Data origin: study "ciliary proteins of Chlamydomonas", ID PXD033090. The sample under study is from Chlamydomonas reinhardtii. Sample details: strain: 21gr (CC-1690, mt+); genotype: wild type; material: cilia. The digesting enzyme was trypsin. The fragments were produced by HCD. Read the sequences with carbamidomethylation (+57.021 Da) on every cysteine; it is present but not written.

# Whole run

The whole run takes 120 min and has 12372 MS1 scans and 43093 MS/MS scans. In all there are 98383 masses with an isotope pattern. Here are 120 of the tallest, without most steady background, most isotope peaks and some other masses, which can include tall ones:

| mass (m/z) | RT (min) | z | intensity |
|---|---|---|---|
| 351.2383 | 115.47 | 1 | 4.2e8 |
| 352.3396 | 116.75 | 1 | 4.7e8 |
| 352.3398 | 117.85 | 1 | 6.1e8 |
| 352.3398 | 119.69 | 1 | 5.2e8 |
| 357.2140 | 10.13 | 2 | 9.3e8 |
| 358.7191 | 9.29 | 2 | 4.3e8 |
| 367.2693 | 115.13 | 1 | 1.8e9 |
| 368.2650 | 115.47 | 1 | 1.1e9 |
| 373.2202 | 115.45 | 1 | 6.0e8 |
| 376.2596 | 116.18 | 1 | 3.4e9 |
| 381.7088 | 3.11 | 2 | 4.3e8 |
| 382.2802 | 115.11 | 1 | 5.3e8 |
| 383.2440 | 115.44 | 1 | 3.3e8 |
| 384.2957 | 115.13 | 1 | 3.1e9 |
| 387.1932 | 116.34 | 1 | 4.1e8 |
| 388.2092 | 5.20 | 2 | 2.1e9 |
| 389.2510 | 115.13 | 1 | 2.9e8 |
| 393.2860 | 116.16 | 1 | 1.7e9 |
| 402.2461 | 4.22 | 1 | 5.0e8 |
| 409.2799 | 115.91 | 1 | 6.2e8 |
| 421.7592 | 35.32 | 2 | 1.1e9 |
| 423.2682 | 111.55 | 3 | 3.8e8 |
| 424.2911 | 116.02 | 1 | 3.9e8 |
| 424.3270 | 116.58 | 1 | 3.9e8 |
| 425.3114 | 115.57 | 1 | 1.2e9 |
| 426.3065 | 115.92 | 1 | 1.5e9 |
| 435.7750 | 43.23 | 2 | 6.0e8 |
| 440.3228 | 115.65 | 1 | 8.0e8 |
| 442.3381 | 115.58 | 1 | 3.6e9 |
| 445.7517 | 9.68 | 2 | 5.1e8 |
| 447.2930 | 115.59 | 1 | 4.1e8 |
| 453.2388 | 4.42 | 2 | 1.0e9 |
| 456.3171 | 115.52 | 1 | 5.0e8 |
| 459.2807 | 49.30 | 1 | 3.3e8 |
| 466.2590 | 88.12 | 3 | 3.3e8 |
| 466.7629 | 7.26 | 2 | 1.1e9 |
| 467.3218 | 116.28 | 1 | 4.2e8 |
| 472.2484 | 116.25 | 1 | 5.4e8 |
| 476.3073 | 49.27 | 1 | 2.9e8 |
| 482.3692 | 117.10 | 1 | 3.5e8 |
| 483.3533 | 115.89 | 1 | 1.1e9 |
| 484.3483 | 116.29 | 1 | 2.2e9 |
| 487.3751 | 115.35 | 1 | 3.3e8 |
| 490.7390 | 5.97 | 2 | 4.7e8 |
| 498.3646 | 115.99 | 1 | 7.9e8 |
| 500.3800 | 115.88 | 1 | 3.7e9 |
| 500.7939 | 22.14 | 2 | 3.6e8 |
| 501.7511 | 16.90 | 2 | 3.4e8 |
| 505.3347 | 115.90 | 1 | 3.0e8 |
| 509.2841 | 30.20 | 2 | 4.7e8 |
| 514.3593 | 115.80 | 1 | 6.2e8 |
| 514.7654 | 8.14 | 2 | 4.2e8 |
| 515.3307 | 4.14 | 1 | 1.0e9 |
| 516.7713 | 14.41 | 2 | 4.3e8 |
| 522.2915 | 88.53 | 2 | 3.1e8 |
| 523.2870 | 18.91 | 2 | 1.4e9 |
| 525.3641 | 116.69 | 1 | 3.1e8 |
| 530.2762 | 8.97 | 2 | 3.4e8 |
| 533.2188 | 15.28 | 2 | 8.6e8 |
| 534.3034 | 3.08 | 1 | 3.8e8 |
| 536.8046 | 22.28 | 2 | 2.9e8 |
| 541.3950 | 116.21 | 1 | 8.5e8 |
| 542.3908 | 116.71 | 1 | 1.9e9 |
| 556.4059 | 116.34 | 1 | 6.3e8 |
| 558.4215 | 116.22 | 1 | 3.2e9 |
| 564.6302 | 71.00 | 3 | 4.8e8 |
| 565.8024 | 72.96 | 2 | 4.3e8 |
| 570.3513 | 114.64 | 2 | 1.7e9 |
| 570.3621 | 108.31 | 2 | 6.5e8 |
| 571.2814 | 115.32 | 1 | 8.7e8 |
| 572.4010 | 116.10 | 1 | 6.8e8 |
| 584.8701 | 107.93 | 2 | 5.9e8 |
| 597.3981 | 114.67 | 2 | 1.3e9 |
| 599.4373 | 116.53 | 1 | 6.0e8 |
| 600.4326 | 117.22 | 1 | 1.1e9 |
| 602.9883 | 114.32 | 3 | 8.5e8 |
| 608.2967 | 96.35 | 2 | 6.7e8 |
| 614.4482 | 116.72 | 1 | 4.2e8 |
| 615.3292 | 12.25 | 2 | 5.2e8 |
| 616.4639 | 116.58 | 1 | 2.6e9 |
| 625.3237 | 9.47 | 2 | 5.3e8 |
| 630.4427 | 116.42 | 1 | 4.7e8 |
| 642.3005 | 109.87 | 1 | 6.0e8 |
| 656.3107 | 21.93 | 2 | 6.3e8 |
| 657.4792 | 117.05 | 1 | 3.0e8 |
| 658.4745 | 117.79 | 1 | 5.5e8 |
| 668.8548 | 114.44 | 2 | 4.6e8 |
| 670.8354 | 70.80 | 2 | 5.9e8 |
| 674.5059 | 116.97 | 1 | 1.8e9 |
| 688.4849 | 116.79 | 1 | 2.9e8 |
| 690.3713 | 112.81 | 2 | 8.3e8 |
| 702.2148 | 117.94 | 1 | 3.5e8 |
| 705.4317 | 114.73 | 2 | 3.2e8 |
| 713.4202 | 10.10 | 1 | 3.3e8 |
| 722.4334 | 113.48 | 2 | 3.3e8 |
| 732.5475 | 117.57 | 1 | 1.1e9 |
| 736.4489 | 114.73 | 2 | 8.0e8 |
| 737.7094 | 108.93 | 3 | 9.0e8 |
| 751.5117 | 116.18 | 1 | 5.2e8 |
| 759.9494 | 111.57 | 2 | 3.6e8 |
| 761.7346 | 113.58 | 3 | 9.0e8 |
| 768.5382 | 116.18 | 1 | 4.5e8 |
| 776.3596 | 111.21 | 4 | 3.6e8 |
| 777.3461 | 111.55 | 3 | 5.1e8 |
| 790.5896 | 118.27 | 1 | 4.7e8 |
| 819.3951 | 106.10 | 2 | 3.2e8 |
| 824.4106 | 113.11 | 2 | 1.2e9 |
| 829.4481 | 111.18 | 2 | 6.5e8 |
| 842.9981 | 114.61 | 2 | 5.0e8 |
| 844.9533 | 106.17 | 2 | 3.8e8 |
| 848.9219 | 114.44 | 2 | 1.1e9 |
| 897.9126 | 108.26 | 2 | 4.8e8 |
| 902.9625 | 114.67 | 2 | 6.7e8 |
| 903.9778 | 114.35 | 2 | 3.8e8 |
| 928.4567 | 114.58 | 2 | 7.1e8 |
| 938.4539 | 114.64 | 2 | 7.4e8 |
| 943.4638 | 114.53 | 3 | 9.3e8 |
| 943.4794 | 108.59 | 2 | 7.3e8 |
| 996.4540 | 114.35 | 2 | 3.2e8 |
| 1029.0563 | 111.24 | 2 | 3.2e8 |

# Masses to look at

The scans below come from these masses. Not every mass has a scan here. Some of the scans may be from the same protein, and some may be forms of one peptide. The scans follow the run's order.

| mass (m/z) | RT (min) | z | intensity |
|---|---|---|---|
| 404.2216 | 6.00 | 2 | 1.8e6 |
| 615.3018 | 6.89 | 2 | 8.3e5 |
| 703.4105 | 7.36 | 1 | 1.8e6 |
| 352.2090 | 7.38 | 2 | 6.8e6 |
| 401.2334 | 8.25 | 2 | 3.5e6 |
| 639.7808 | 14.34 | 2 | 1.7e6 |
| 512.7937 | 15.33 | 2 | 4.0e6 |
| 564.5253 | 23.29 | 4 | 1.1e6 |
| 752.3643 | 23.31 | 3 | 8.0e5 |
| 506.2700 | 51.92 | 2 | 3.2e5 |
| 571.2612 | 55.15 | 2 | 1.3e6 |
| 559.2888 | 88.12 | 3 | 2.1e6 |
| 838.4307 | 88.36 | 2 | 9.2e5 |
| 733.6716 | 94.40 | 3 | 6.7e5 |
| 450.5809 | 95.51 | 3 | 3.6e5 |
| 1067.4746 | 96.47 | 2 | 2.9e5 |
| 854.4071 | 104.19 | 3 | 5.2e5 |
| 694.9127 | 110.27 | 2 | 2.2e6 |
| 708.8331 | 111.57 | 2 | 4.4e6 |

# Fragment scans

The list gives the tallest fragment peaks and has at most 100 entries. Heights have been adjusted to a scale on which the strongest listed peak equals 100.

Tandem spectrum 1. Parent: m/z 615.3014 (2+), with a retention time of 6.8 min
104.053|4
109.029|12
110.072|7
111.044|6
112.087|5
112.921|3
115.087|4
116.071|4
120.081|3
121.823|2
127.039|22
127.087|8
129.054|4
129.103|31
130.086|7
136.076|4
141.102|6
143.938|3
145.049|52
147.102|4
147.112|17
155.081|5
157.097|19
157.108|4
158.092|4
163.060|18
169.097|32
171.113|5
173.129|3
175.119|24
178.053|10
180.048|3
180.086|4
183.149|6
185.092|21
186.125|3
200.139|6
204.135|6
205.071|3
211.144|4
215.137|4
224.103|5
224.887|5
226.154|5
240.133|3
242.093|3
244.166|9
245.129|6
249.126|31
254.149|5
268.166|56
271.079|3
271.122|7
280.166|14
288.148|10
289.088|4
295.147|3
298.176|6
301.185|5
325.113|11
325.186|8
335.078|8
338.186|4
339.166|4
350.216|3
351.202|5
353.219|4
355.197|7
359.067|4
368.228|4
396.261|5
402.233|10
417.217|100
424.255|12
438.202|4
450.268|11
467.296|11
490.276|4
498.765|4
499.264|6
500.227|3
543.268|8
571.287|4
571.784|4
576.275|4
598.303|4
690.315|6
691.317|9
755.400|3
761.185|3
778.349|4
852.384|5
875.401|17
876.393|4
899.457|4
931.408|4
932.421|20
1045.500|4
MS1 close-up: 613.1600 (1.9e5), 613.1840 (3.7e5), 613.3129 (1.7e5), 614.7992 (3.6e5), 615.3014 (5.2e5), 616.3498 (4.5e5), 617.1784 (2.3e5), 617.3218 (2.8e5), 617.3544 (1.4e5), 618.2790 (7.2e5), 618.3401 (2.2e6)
Assignment: SPLGPSGGGGGGGSGK isolated at M+1 (probable)
Protein: PAS domain-containing protein (CHLRE_17g698903v5, A0A2K3CNT5)
Fragment assignments:
129.103: y1-H2O
185.092: b2
157.097: a2
147.112: y1
280.166: b3-H2O
691.317: y10 13C
355.197: b4
130.086: y1-NH3
204.135: y2
690.315: y10
298.176: b3
576.275: y8
571.784: y15(2+) 13C
571.287: y15(2+)
186.125: y2-H2O

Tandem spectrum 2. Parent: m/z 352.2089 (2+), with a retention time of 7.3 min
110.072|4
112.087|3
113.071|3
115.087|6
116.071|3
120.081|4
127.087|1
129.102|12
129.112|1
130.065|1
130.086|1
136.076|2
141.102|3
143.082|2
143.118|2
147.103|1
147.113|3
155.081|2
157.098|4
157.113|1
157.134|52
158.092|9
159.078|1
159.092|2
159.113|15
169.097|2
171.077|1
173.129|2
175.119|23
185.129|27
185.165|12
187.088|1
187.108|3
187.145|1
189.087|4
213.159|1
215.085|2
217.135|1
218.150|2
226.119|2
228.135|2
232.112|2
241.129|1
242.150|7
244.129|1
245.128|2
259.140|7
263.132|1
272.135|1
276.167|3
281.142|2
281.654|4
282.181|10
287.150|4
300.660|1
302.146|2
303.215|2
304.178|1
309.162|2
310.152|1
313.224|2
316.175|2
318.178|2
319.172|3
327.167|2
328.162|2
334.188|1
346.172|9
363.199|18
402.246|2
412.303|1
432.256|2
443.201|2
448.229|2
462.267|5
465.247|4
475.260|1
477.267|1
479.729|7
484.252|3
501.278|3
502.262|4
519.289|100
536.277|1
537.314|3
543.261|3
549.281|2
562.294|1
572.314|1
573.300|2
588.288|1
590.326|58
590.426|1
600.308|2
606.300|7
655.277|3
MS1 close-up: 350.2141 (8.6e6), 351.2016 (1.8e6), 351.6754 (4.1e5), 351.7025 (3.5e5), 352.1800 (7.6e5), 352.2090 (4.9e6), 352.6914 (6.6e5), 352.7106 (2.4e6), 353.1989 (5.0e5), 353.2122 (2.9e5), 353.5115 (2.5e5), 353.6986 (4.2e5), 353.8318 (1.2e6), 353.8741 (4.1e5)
Assignment: LAGVSTR (secure)
Protein: Uncharacterized protein (CHLRE_14g630200v5, A0A2K3CYM6)
Fragment assignments:
519.289: y5
590.326: y6
157.134: a2
185.129: b2
175.119: y1
363.199: y3
159.113: internal VS-CO
129.102: internal GV-CO
346.172: y3-NH3
158.092: y1-NH3
259.140: y2-NH3
242.150: b3
462.267: y4
189.087: internal ST
287.150: y6-NH3(2+)
502.262: y5-NH3
157.098: internal GV
112.087: immonium R-NH3
187.108: internal VS
276.167: y2
501.278: y5-H2O
169.097: internal VS-H2O
573.300: y6-NH3
226.119: internal GVS-H2O
228.135: internal AGV
572.314: y6-H2O
171.077: internal ST-H2O
244.129: internal GVS
129.112: immonium R

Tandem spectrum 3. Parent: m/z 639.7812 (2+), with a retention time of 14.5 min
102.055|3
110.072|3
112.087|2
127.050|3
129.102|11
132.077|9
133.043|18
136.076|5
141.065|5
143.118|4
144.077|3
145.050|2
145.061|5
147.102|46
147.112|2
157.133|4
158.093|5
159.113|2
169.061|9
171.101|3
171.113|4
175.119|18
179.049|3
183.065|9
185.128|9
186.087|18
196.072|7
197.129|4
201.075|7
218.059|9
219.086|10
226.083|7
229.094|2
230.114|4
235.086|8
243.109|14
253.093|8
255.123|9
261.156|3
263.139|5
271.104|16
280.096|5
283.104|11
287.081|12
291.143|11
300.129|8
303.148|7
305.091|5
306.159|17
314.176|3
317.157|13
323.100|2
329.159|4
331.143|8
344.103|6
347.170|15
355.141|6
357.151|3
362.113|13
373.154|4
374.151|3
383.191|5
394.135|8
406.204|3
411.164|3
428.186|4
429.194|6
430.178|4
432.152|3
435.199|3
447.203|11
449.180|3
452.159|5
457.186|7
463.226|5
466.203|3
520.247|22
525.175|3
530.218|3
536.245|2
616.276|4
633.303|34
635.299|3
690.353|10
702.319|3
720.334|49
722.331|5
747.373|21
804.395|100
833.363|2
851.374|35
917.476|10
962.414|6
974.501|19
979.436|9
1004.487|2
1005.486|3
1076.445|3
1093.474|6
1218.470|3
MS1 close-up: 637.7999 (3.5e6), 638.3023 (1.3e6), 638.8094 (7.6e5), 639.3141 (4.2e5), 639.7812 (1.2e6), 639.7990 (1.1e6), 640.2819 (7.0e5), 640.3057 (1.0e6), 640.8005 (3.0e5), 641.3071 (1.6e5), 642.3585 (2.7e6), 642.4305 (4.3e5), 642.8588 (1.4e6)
Assignment: ANNQMSPTEMR (secure)
Protein: Uncharacterized protein (CHLRE_14g630200v5, A0A2K3CYM6)
Fragment assignments:
720.334: y6
851.374: y7
633.303: y5
175.119: y1
186.087: b2
306.159: y2
317.157: y5(2+)
283.104: b3-NH3
169.061: b2-NH3
979.436: y8
300.129: b3
962.414: y8-NH3
1093.474: y9
158.093: a2
616.276: y5-NH3
428.186: b4
411.164: b4-NH3
374.151: internal NQM
435.199: y3
357.151: internal NNQ
702.319: y6-H2O
1076.445: y9-NH3
102.055: immonium E
112.087: immonium R-NH3
536.245: y4
833.363: y7-H2O
Probably mixed in: GSCGIGGGIGGGSSR [z=2] - b2 145.061, b3 305.091, b4 362.113, y4 406.204, y5 463.226, y6 520.247, y8 690.353, y9 747.373, y10 804.395, y11 917.476, y12 974.501

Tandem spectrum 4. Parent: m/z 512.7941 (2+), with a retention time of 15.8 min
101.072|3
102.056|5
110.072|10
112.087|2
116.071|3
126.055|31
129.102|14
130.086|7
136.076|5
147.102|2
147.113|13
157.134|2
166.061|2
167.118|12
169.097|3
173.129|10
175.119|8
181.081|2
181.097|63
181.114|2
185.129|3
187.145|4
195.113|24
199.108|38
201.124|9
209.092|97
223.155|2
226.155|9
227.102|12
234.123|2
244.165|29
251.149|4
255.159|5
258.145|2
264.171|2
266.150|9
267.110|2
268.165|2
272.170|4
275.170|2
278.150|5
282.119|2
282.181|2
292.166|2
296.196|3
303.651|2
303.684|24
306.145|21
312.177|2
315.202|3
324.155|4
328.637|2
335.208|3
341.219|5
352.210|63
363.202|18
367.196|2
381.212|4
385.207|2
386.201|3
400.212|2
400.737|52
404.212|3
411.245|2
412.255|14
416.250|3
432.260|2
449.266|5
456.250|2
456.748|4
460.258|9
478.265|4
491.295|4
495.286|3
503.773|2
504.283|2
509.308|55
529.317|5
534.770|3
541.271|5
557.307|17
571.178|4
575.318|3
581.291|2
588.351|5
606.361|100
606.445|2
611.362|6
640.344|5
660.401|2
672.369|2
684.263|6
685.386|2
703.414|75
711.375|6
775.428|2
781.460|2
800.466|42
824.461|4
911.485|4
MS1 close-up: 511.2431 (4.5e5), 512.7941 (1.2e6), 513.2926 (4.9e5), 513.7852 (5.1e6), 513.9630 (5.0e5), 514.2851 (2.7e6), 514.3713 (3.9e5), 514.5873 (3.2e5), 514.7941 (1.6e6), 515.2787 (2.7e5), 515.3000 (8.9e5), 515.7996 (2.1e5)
Assignment: LSLAVHEQK (probable)
Protein: Uncharacterized protein (CHLRE_14g630200v5, A0A2K3CYM6)
Fragment assignments:
129.102: y1-H2O
147.113: y1
173.129: a2
110.072: immonium H
201.124: b2
130.086: y1-NH3
711.375: y6
541.271: y4
102.056: immonium E
640.344: y5
824.461: y7
911.485: y8
296.196: b3-H2O
386.201: y3-H2O
404.212: y3
101.072: immonium Q
456.250: y8(2+)
258.145: y2-NH3
504.283: precursor-NH3(2+)
275.170: y2
Probably mixed in: EPPPPPPAPK [z=2] - b2 227.102, y2 244.165, y3 315.202, b3 324.155, y4 412.255, y5 509.308, y6 606.361, y7 703.414, y8 800.466

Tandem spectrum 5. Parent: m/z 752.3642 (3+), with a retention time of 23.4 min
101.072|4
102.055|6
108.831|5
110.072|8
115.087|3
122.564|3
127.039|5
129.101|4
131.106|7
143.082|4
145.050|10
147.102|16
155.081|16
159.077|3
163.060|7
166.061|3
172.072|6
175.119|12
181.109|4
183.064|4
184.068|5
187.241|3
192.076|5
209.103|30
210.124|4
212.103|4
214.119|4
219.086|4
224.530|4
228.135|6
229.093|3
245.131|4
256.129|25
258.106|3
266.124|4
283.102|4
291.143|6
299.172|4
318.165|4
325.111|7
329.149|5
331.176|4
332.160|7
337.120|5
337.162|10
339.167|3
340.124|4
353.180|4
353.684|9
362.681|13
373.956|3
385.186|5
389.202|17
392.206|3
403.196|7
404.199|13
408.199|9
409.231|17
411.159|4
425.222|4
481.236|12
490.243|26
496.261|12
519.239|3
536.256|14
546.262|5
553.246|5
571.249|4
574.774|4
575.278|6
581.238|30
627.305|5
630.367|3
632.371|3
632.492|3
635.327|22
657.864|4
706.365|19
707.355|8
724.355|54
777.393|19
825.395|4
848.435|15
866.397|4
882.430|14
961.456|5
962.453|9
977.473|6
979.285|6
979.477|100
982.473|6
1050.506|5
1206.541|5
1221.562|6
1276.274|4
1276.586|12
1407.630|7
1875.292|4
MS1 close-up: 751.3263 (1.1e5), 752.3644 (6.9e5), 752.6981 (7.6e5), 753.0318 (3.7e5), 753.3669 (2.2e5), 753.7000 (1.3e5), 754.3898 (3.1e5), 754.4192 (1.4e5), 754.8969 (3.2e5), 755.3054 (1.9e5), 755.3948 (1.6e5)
Assignment: AHQAQVAAAEGGGGAPGTPMSPHR (secure)
Protein: Uncharacterized protein (CHLRE_14g630200v5, A0A2K3CYM6)
Fragment assignments:
979.477: y9
724.355: y6
209.103: b2
490.243: y9(2+)
256.129: internal PGT
635.327: b6
706.365: b7
777.393: b8
389.202: b8(2+)
409.231: y3
155.081: internal PG
848.435: b9
882.430: y8
536.256: b5
404.199: y7-H2O(2+)
362.681: y6(2+)
496.261: y4
175.119: y1
481.236: y9-H2O(2+)
1276.586: b15
337.162: b3
353.684: b7(2+)
408.199: b4
962.453: y9-NH3
110.072: immonium H
1407.630: y15
228.135: internal QV
977.473: b10
102.055: immonium E
1221.562: y13
172.072: internal GGG
627.305: y5
1050.506: y10
961.456: y9-H2O
546.262: b12(2+)
318.165: b6(2+)
299.172: internal AQV
353.180: internal PGTP
143.082: internal AA
571.249: internal PGTPMS
825.395: y7
266.124: internal HQ
181.109: a2
574.774: b13(2+)
214.119: internal AAA
101.072: immonium Q
258.106: internal AEG
392.206: y3-NH3
519.239: b5-NH3
159.077: internal GT
229.093: internal GGGG
115.087: internal AA-CO

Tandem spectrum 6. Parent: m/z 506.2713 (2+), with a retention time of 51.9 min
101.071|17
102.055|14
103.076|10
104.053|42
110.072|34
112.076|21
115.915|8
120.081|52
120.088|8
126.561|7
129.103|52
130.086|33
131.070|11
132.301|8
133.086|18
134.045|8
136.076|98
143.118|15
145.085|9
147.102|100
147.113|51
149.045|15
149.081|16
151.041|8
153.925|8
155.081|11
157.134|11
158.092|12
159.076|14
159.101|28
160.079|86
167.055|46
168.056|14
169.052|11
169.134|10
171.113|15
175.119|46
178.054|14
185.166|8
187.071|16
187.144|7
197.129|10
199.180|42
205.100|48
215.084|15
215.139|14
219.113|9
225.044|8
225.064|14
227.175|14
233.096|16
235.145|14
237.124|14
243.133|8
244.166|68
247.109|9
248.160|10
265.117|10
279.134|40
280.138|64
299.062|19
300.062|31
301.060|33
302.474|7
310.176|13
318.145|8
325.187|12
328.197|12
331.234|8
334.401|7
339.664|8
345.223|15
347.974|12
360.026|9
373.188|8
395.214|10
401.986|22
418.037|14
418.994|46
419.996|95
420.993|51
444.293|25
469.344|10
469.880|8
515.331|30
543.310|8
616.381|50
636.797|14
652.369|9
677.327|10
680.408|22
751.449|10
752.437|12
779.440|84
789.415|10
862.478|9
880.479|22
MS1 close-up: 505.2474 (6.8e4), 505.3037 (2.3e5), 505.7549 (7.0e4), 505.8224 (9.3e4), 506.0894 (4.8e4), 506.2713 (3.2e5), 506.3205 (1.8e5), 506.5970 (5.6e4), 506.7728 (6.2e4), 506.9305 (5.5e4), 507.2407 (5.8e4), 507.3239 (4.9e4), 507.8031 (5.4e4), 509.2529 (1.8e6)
Assignment: MTYTAVGLR (secure)
Protein: PAS domain-containing protein (CHLRE_17g698903v5, A0A2K3CNT5)
Fragment assignments:
136.076: immonium Y
779.440: y7
616.381: y6
205.100: a2
175.119: y1
104.053: immonium M
515.331: y5
444.293: y4
880.479: y8
233.096: b2
345.223: y3
215.084: b2-H2O
328.197: y3-NH3
158.092: y1-NH3
862.478: y8-H2O

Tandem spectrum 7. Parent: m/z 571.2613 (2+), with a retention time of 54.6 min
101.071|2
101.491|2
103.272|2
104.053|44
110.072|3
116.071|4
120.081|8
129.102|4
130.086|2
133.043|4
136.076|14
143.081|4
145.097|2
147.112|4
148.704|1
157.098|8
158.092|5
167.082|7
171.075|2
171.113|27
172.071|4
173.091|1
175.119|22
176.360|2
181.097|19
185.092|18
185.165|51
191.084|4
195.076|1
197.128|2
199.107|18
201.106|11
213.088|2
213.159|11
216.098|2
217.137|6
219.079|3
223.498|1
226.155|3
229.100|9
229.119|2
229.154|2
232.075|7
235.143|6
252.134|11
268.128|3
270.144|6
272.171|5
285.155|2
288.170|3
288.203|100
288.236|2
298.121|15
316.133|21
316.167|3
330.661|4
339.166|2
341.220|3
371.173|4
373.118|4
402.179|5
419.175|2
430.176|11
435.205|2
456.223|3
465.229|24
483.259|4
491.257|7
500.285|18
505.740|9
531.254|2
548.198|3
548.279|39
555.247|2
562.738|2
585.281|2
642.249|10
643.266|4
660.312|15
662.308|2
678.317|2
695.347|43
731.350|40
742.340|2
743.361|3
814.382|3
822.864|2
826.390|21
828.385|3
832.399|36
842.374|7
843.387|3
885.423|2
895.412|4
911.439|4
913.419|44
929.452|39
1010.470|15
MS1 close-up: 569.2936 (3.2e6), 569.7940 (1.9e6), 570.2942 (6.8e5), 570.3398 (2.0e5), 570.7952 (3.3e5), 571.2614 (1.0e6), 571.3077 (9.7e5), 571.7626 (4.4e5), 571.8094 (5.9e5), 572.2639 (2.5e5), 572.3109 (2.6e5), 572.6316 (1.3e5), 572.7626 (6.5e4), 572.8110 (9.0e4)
Assignment: MPSMFGGTGTR (secure)
Protein: Uncharacterized protein (CHLRE_14g630200v5, A0A2K3CYM6)
Fragment assignments:
913.419: y9
104.053: immonium M
695.347: y7
548.279: y6
175.119: y1
316.133: b3
826.390: y8
1010.470: y10
298.121: b3-H2O
201.106: a2
505.740: y10(2+)
229.100: b2
120.081: immonium F
491.257: y5
158.092: y1-NH3
895.412: y9-H2O
531.254: y6-NH3
216.098: internal GGT
678.317: y7-NH3
Probably mixed in: VLPTACPDIR [z=2] - b2 213.159, y2 288.203, y4 500.285, y5 660.312, y6 731.350, y7 832.399, y8 929.452

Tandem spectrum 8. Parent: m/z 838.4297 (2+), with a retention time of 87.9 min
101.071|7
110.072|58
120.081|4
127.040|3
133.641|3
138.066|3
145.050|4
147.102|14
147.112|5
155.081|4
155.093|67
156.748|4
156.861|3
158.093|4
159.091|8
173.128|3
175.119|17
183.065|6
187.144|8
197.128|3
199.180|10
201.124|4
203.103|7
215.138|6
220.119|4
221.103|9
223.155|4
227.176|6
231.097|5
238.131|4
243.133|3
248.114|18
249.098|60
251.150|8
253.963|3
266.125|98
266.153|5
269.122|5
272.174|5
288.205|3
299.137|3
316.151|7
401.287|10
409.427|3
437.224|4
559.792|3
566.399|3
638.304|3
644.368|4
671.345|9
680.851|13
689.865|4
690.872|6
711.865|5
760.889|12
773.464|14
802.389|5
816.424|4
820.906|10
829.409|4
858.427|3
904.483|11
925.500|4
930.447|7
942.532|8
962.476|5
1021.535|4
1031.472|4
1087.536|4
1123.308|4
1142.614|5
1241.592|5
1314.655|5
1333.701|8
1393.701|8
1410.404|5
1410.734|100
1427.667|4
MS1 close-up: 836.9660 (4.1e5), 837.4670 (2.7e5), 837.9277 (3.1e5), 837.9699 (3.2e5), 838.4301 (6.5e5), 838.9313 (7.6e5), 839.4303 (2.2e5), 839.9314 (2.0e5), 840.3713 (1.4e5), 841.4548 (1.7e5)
Assignment: HQPGNAEQAVQDLIR (secure)
Protein: Uncharacterized protein (CHLRE_14g630200v5, A0A2K3CYM6)
Fragment assignments:
1410.734: y13
266.125: b2
249.098: b2-NH3
110.072: immonium H
248.114: b2-H2O
175.119: y1
760.889: y14-H2O(2+)
199.180: internal LI-CO
401.287: y3
942.532: y8
1393.701: y13-NH3
101.071: immonium Q
227.176: internal LI
269.122: internal PGN
1142.614: y10
238.131: a2
925.500: y8-NH3
644.368: y5
155.081: internal PG
158.093: y1-NH3
288.205: y2

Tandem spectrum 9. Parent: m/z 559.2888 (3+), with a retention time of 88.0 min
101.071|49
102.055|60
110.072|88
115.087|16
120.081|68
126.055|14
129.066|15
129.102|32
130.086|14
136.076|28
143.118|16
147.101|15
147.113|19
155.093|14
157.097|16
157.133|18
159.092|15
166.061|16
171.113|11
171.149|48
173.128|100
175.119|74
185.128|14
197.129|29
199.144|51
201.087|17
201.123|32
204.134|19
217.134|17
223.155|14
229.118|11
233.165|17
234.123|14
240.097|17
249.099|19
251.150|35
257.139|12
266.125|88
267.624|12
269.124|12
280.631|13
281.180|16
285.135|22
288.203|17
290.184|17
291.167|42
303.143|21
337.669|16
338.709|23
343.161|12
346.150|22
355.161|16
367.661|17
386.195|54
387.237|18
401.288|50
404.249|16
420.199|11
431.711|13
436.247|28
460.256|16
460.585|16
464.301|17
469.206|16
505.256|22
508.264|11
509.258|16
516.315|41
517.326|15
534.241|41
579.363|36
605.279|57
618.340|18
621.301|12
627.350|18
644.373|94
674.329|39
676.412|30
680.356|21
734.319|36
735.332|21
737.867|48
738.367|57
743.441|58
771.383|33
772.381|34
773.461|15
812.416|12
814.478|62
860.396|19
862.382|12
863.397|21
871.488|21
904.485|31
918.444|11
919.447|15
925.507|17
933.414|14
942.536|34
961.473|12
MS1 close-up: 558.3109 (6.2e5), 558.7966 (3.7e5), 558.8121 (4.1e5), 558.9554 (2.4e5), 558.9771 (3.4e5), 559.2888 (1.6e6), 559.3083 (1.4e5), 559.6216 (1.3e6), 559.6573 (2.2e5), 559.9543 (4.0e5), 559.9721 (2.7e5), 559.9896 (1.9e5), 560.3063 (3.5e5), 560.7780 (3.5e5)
The same neutral mass as scan 8, at another charge and at about the same time. Shared peaks include scan 8's b2, y1, y2, y3, y5 and y8.
Assignment: HQPGNAEQAVQDLIR (secure)
Protein: Uncharacterized protein (CHLRE_14g630200v5, A0A2K3CYM6)
Fragment assignments:
644.373: y5
266.125: b2
110.072: immonium H
175.119: y1
814.478: y7
102.055: immonium E
743.441: y6
605.279: b6
401.288: y3
101.071: immonium Q
534.241: b5
516.315: y4
734.319: b7
942.536: y8
346.150: b3-NH3
303.143: b6(2+)
249.099: b2-NH3
627.350: y5-NH3
288.203: y2
925.507: y8-NH3
367.661: b7(2+)
469.206: internal PGNAE
933.414: b9
343.161: internal VQD
269.124: internal PGN
267.624: b5(2+)
862.382: b8
420.199: b4

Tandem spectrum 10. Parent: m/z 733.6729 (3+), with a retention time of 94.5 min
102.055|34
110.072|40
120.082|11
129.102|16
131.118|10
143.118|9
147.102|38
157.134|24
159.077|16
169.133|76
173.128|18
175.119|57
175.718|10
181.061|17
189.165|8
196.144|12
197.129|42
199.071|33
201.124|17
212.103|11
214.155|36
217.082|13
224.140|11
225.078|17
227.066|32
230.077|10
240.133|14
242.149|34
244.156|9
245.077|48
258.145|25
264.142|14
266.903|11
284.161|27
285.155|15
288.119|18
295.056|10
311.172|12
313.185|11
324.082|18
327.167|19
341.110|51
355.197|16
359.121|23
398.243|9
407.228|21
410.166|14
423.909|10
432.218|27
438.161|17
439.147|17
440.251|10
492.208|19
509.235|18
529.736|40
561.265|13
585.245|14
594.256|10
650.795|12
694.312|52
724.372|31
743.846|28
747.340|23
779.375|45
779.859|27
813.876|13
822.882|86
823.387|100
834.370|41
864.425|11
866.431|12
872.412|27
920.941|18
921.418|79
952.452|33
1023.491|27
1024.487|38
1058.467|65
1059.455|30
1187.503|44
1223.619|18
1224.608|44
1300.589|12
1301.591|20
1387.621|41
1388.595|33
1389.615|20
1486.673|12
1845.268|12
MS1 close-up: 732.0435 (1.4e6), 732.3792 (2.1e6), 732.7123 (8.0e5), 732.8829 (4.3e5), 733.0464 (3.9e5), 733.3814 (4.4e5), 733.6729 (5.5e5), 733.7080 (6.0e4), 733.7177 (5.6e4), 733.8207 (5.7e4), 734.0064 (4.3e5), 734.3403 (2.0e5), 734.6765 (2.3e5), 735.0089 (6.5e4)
Assignment: EDNPVSAVSLEHSSWEQER (secure)
Protein: Uncharacterized protein (CHLRE_14g630200v5, A0A2K3CYM6)
Fragment assignments:
823.387: y14(2+) 13C
822.882: y14(2+)
921.418: y7
169.133: internal PV-CO
1058.467: y8
175.119: y1
694.312: y11(2+)
341.110: b3-H2O
245.077: b2
779.375: y13(2+)
1187.503: y9
197.129: internal PV
1387.621: y11
834.370: y6
110.072: immonium H
529.736: y8(2+)
102.055: a1
227.066: b2-H2O
743.846: y12(2+)
432.218: y3
284.161: internal PVS
872.412: y15(2+)
258.145: internal VSA
359.121: b3
747.340: y5
920.941: y16(2+)
173.128: internal SL-CO
438.161: b4-H2O
439.147: b4-NH3
201.124: internal SL
159.077: internal SA
355.197: internal PVSA
240.133: internal VSA-H2O
585.245: y9-H2O(2+)
217.082: a2
561.265: y4
813.876: y14-H2O(2+)
650.795: y10(2+)
1486.673: y12
1300.589: y10
311.172: internal NPV
212.103: internal NP
594.256: y9(2+)
230.077: internal DN

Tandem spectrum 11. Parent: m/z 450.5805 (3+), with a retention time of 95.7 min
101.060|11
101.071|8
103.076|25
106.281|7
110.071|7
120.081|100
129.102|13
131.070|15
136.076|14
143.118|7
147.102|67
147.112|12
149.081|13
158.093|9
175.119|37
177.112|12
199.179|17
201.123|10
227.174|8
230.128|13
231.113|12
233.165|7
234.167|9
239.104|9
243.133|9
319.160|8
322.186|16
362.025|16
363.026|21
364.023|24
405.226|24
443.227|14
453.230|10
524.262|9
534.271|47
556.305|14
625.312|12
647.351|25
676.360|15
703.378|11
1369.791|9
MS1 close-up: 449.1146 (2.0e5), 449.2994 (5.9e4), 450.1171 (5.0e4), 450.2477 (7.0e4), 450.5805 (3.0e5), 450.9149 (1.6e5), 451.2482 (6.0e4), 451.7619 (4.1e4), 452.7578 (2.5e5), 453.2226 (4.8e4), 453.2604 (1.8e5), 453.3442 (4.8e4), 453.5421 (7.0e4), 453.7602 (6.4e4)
Assignment: KANELFIEMVR (secure)
Protein: PAS domain-containing protein (CHLRE_17g698903v5, A0A2K3CNT5)
Fragment assignments:
120.081: immonium F
534.271: y4
175.119: y1
647.351: y5
405.226: y3
443.227: b4
556.305: b5
149.081: b3-NH3(2+)
703.378: b6
158.093: y1-NH3
243.133: internal EL

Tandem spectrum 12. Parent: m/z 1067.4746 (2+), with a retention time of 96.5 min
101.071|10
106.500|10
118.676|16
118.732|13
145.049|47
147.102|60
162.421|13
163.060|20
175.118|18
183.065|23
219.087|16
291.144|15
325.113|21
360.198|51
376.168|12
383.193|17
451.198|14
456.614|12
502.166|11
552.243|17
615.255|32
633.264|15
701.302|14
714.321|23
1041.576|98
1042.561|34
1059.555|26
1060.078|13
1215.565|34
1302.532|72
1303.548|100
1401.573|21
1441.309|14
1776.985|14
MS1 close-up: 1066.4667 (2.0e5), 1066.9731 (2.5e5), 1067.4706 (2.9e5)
Assignment: unknown

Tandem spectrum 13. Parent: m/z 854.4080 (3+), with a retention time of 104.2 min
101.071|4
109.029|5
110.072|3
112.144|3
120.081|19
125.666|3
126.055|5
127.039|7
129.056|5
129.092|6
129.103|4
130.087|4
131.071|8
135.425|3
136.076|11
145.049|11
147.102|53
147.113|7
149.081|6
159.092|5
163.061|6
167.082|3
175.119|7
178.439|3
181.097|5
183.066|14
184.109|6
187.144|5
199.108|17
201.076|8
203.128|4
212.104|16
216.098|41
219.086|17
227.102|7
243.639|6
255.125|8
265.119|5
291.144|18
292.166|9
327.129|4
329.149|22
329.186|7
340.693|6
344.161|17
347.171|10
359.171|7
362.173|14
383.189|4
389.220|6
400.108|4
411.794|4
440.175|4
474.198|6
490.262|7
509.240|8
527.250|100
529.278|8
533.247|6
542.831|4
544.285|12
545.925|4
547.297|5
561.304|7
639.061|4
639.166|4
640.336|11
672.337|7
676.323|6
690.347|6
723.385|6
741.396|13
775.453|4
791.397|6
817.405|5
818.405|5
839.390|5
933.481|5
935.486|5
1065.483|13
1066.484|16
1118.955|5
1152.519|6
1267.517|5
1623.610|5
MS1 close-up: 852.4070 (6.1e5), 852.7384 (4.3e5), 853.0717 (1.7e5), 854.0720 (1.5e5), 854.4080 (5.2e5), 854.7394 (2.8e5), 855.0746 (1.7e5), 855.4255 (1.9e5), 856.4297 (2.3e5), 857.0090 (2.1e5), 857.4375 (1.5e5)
Assignment: PPPPPPPPSAPNFDSPEYDASQQK isolated at M+1 (probable)
Protein: Uncharacterized protein (CHLRE_14g630200v5, A0A2K3CYM6)
Fragment assignments:
120.081: immonium F
1066.484: y9 13C
1065.483: y9
136.076: immonium Y
292.166: b3
490.262: y4
147.113: y1
561.304: y5
1152.519: y10
533.247: y9(2+)
389.220: b4
676.323: y6
839.390: y7
129.103: y1-H2O
101.071: immonium Q
130.087: y1-NH3

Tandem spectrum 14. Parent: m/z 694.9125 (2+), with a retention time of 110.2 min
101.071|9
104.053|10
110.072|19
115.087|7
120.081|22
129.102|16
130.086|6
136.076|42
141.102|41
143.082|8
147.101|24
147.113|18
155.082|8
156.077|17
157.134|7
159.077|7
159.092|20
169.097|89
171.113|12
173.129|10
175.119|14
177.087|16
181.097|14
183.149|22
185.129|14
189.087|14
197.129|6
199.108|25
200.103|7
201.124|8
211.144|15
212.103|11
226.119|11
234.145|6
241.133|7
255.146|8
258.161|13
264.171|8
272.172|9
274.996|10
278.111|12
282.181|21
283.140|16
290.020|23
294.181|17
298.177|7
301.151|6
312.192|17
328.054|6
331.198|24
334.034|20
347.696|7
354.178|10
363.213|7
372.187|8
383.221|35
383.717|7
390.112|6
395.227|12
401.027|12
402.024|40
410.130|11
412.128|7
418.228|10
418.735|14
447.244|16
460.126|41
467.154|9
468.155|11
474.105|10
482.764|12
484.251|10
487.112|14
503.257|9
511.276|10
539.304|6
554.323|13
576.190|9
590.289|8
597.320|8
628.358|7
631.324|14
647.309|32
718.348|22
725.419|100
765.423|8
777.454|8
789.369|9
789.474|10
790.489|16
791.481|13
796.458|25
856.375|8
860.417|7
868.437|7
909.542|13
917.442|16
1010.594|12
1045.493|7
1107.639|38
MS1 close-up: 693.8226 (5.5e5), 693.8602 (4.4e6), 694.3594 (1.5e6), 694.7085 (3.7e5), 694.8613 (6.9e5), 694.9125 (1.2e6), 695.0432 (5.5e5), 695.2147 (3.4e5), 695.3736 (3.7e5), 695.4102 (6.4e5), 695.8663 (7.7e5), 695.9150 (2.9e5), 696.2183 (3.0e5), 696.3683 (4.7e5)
Assignment: APLPTLAPPLSPSK (secure)
Protein: Uncharacterized protein (CHLRE_14g630200v5, A0A2K3CYM6)
Fragment assignments:
725.419: y7
169.097: b2
141.102: a2
1107.639: y11
796.458: y8
331.198: y3
282.181: b3
147.113: y1
294.181: internal LPT-H2O
312.192: internal LPT
129.102: y1-H2O
554.323: y11(2+)
909.542: y9
395.227: internal PPLS
1010.594: y10
418.228: y4
264.171: b3-H2O
298.177: internal PLS
363.213: y7(2+)
234.145: y2
130.086: y1-NH3

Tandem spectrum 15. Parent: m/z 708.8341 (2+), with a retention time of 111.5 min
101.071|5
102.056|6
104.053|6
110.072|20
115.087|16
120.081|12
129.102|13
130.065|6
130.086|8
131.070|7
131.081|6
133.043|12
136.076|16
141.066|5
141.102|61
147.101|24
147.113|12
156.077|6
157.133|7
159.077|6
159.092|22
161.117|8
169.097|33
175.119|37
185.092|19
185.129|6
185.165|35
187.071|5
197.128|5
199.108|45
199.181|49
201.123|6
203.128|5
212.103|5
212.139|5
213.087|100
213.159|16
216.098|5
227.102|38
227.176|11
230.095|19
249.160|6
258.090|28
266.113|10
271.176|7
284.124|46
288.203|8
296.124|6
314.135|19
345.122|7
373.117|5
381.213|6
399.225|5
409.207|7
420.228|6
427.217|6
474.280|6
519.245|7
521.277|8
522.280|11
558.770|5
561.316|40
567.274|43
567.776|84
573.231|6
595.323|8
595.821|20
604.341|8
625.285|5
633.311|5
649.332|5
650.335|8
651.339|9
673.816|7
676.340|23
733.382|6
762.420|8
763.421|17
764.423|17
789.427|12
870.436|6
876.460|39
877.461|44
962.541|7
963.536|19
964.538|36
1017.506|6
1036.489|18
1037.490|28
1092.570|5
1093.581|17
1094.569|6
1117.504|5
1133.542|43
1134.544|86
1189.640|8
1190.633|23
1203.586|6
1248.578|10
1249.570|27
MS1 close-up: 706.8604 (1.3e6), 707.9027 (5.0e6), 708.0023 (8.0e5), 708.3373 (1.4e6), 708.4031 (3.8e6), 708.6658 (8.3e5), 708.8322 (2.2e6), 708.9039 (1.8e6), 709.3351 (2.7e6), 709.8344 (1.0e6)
Assignment: APDPCSLDSWLR (secure)
Protein: Uncharacterized protein (CHLRE_14g630200v5, A0A2K3CYM6)
Fragment assignments:
141.102: a2
284.124: b3
567.274: y9(2+)
1133.542: y9
561.316: y4
876.460: y7
175.119: y1
169.097: b2
676.340: y5
159.092: immonium W
1036.489: y8
133.043: immonium C(cam)
789.427: y6
266.113: b3-H2O
1248.578: y10
288.203: y2
345.122: internal PCS
271.176: y2-NH3
573.231: internal PCSLD
474.280: y3
373.117: internal DPC

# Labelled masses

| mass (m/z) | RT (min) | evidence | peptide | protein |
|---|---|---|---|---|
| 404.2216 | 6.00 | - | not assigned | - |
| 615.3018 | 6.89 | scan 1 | SPLGPSGGGGGGGSGK isolated at M+1 | PAS domain-containing protein (A0A2K3CNT5) |
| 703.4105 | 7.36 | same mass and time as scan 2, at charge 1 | LAGVSTR | Uncharacterized protein (A0A2K3CYM6) |
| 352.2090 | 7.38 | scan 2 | LAGVSTR | Uncharacterized protein (A0A2K3CYM6) |
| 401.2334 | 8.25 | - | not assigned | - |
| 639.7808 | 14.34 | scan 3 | ANNQMSPTEMR | Uncharacterized protein (A0A2K3CYM6) |
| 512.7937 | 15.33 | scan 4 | LSLAVHEQK | Uncharacterized protein (A0A2K3CYM6) |
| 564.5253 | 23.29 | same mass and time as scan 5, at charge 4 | AHQAQVAAAEGGGGAPGTPMSPHR | Uncharacterized protein (A0A2K3CYM6) |
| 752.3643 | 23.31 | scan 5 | AHQAQVAAAEGGGGAPGTPMSPHR | Uncharacterized protein (A0A2K3CYM6) |
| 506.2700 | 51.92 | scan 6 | MTYTAVGLR | PAS domain-containing protein (A0A2K3CNT5) |
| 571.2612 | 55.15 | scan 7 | MPSMFGGTGTR | Uncharacterized protein (A0A2K3CYM6) |
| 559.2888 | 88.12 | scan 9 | HQPGNAEQAVQDLIR | Uncharacterized protein (A0A2K3CYM6) |
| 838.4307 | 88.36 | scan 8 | HQPGNAEQAVQDLIR | Uncharacterized protein (A0A2K3CYM6) |
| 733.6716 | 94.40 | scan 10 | EDNPVSAVSLEHSSWEQER | Uncharacterized protein (A0A2K3CYM6) |
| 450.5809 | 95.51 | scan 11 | KANELFIEMVR | PAS domain-containing protein (A0A2K3CNT5) |
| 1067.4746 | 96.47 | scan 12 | not assigned | - |
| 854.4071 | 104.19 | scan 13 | PPPPPPPPSAPNFDSPEYDASQQK isolated at M+1 | Uncharacterized protein (A0A2K3CYM6) |
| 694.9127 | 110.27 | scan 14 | APLPTLAPPLSPSK | Uncharacterized protein (A0A2K3CYM6) |
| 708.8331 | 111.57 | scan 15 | APDPCSLDSWLR | Uncharacterized protein (A0A2K3CYM6) |

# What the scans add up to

- Scans 1, 6 and 11: 3 peptides of PAS domain-containing protein (CHLRE_17g698903v5, A0A2K3CNT5). These scans cover residues 2552-2571 and 3435-3450 of its 3486 residues.
- Scans 2, 3, 4, 5, 7, 8, 9, 10, 13, 14 and 15: 10 peptides of Uncharacterized protein (CHLRE_14g630200v5, A0A2K3CYM6). These scans cover residues 2-40, 50-58, 87-117, 199-205, 352-362, 443-477 and 618-631 of its 649 residues.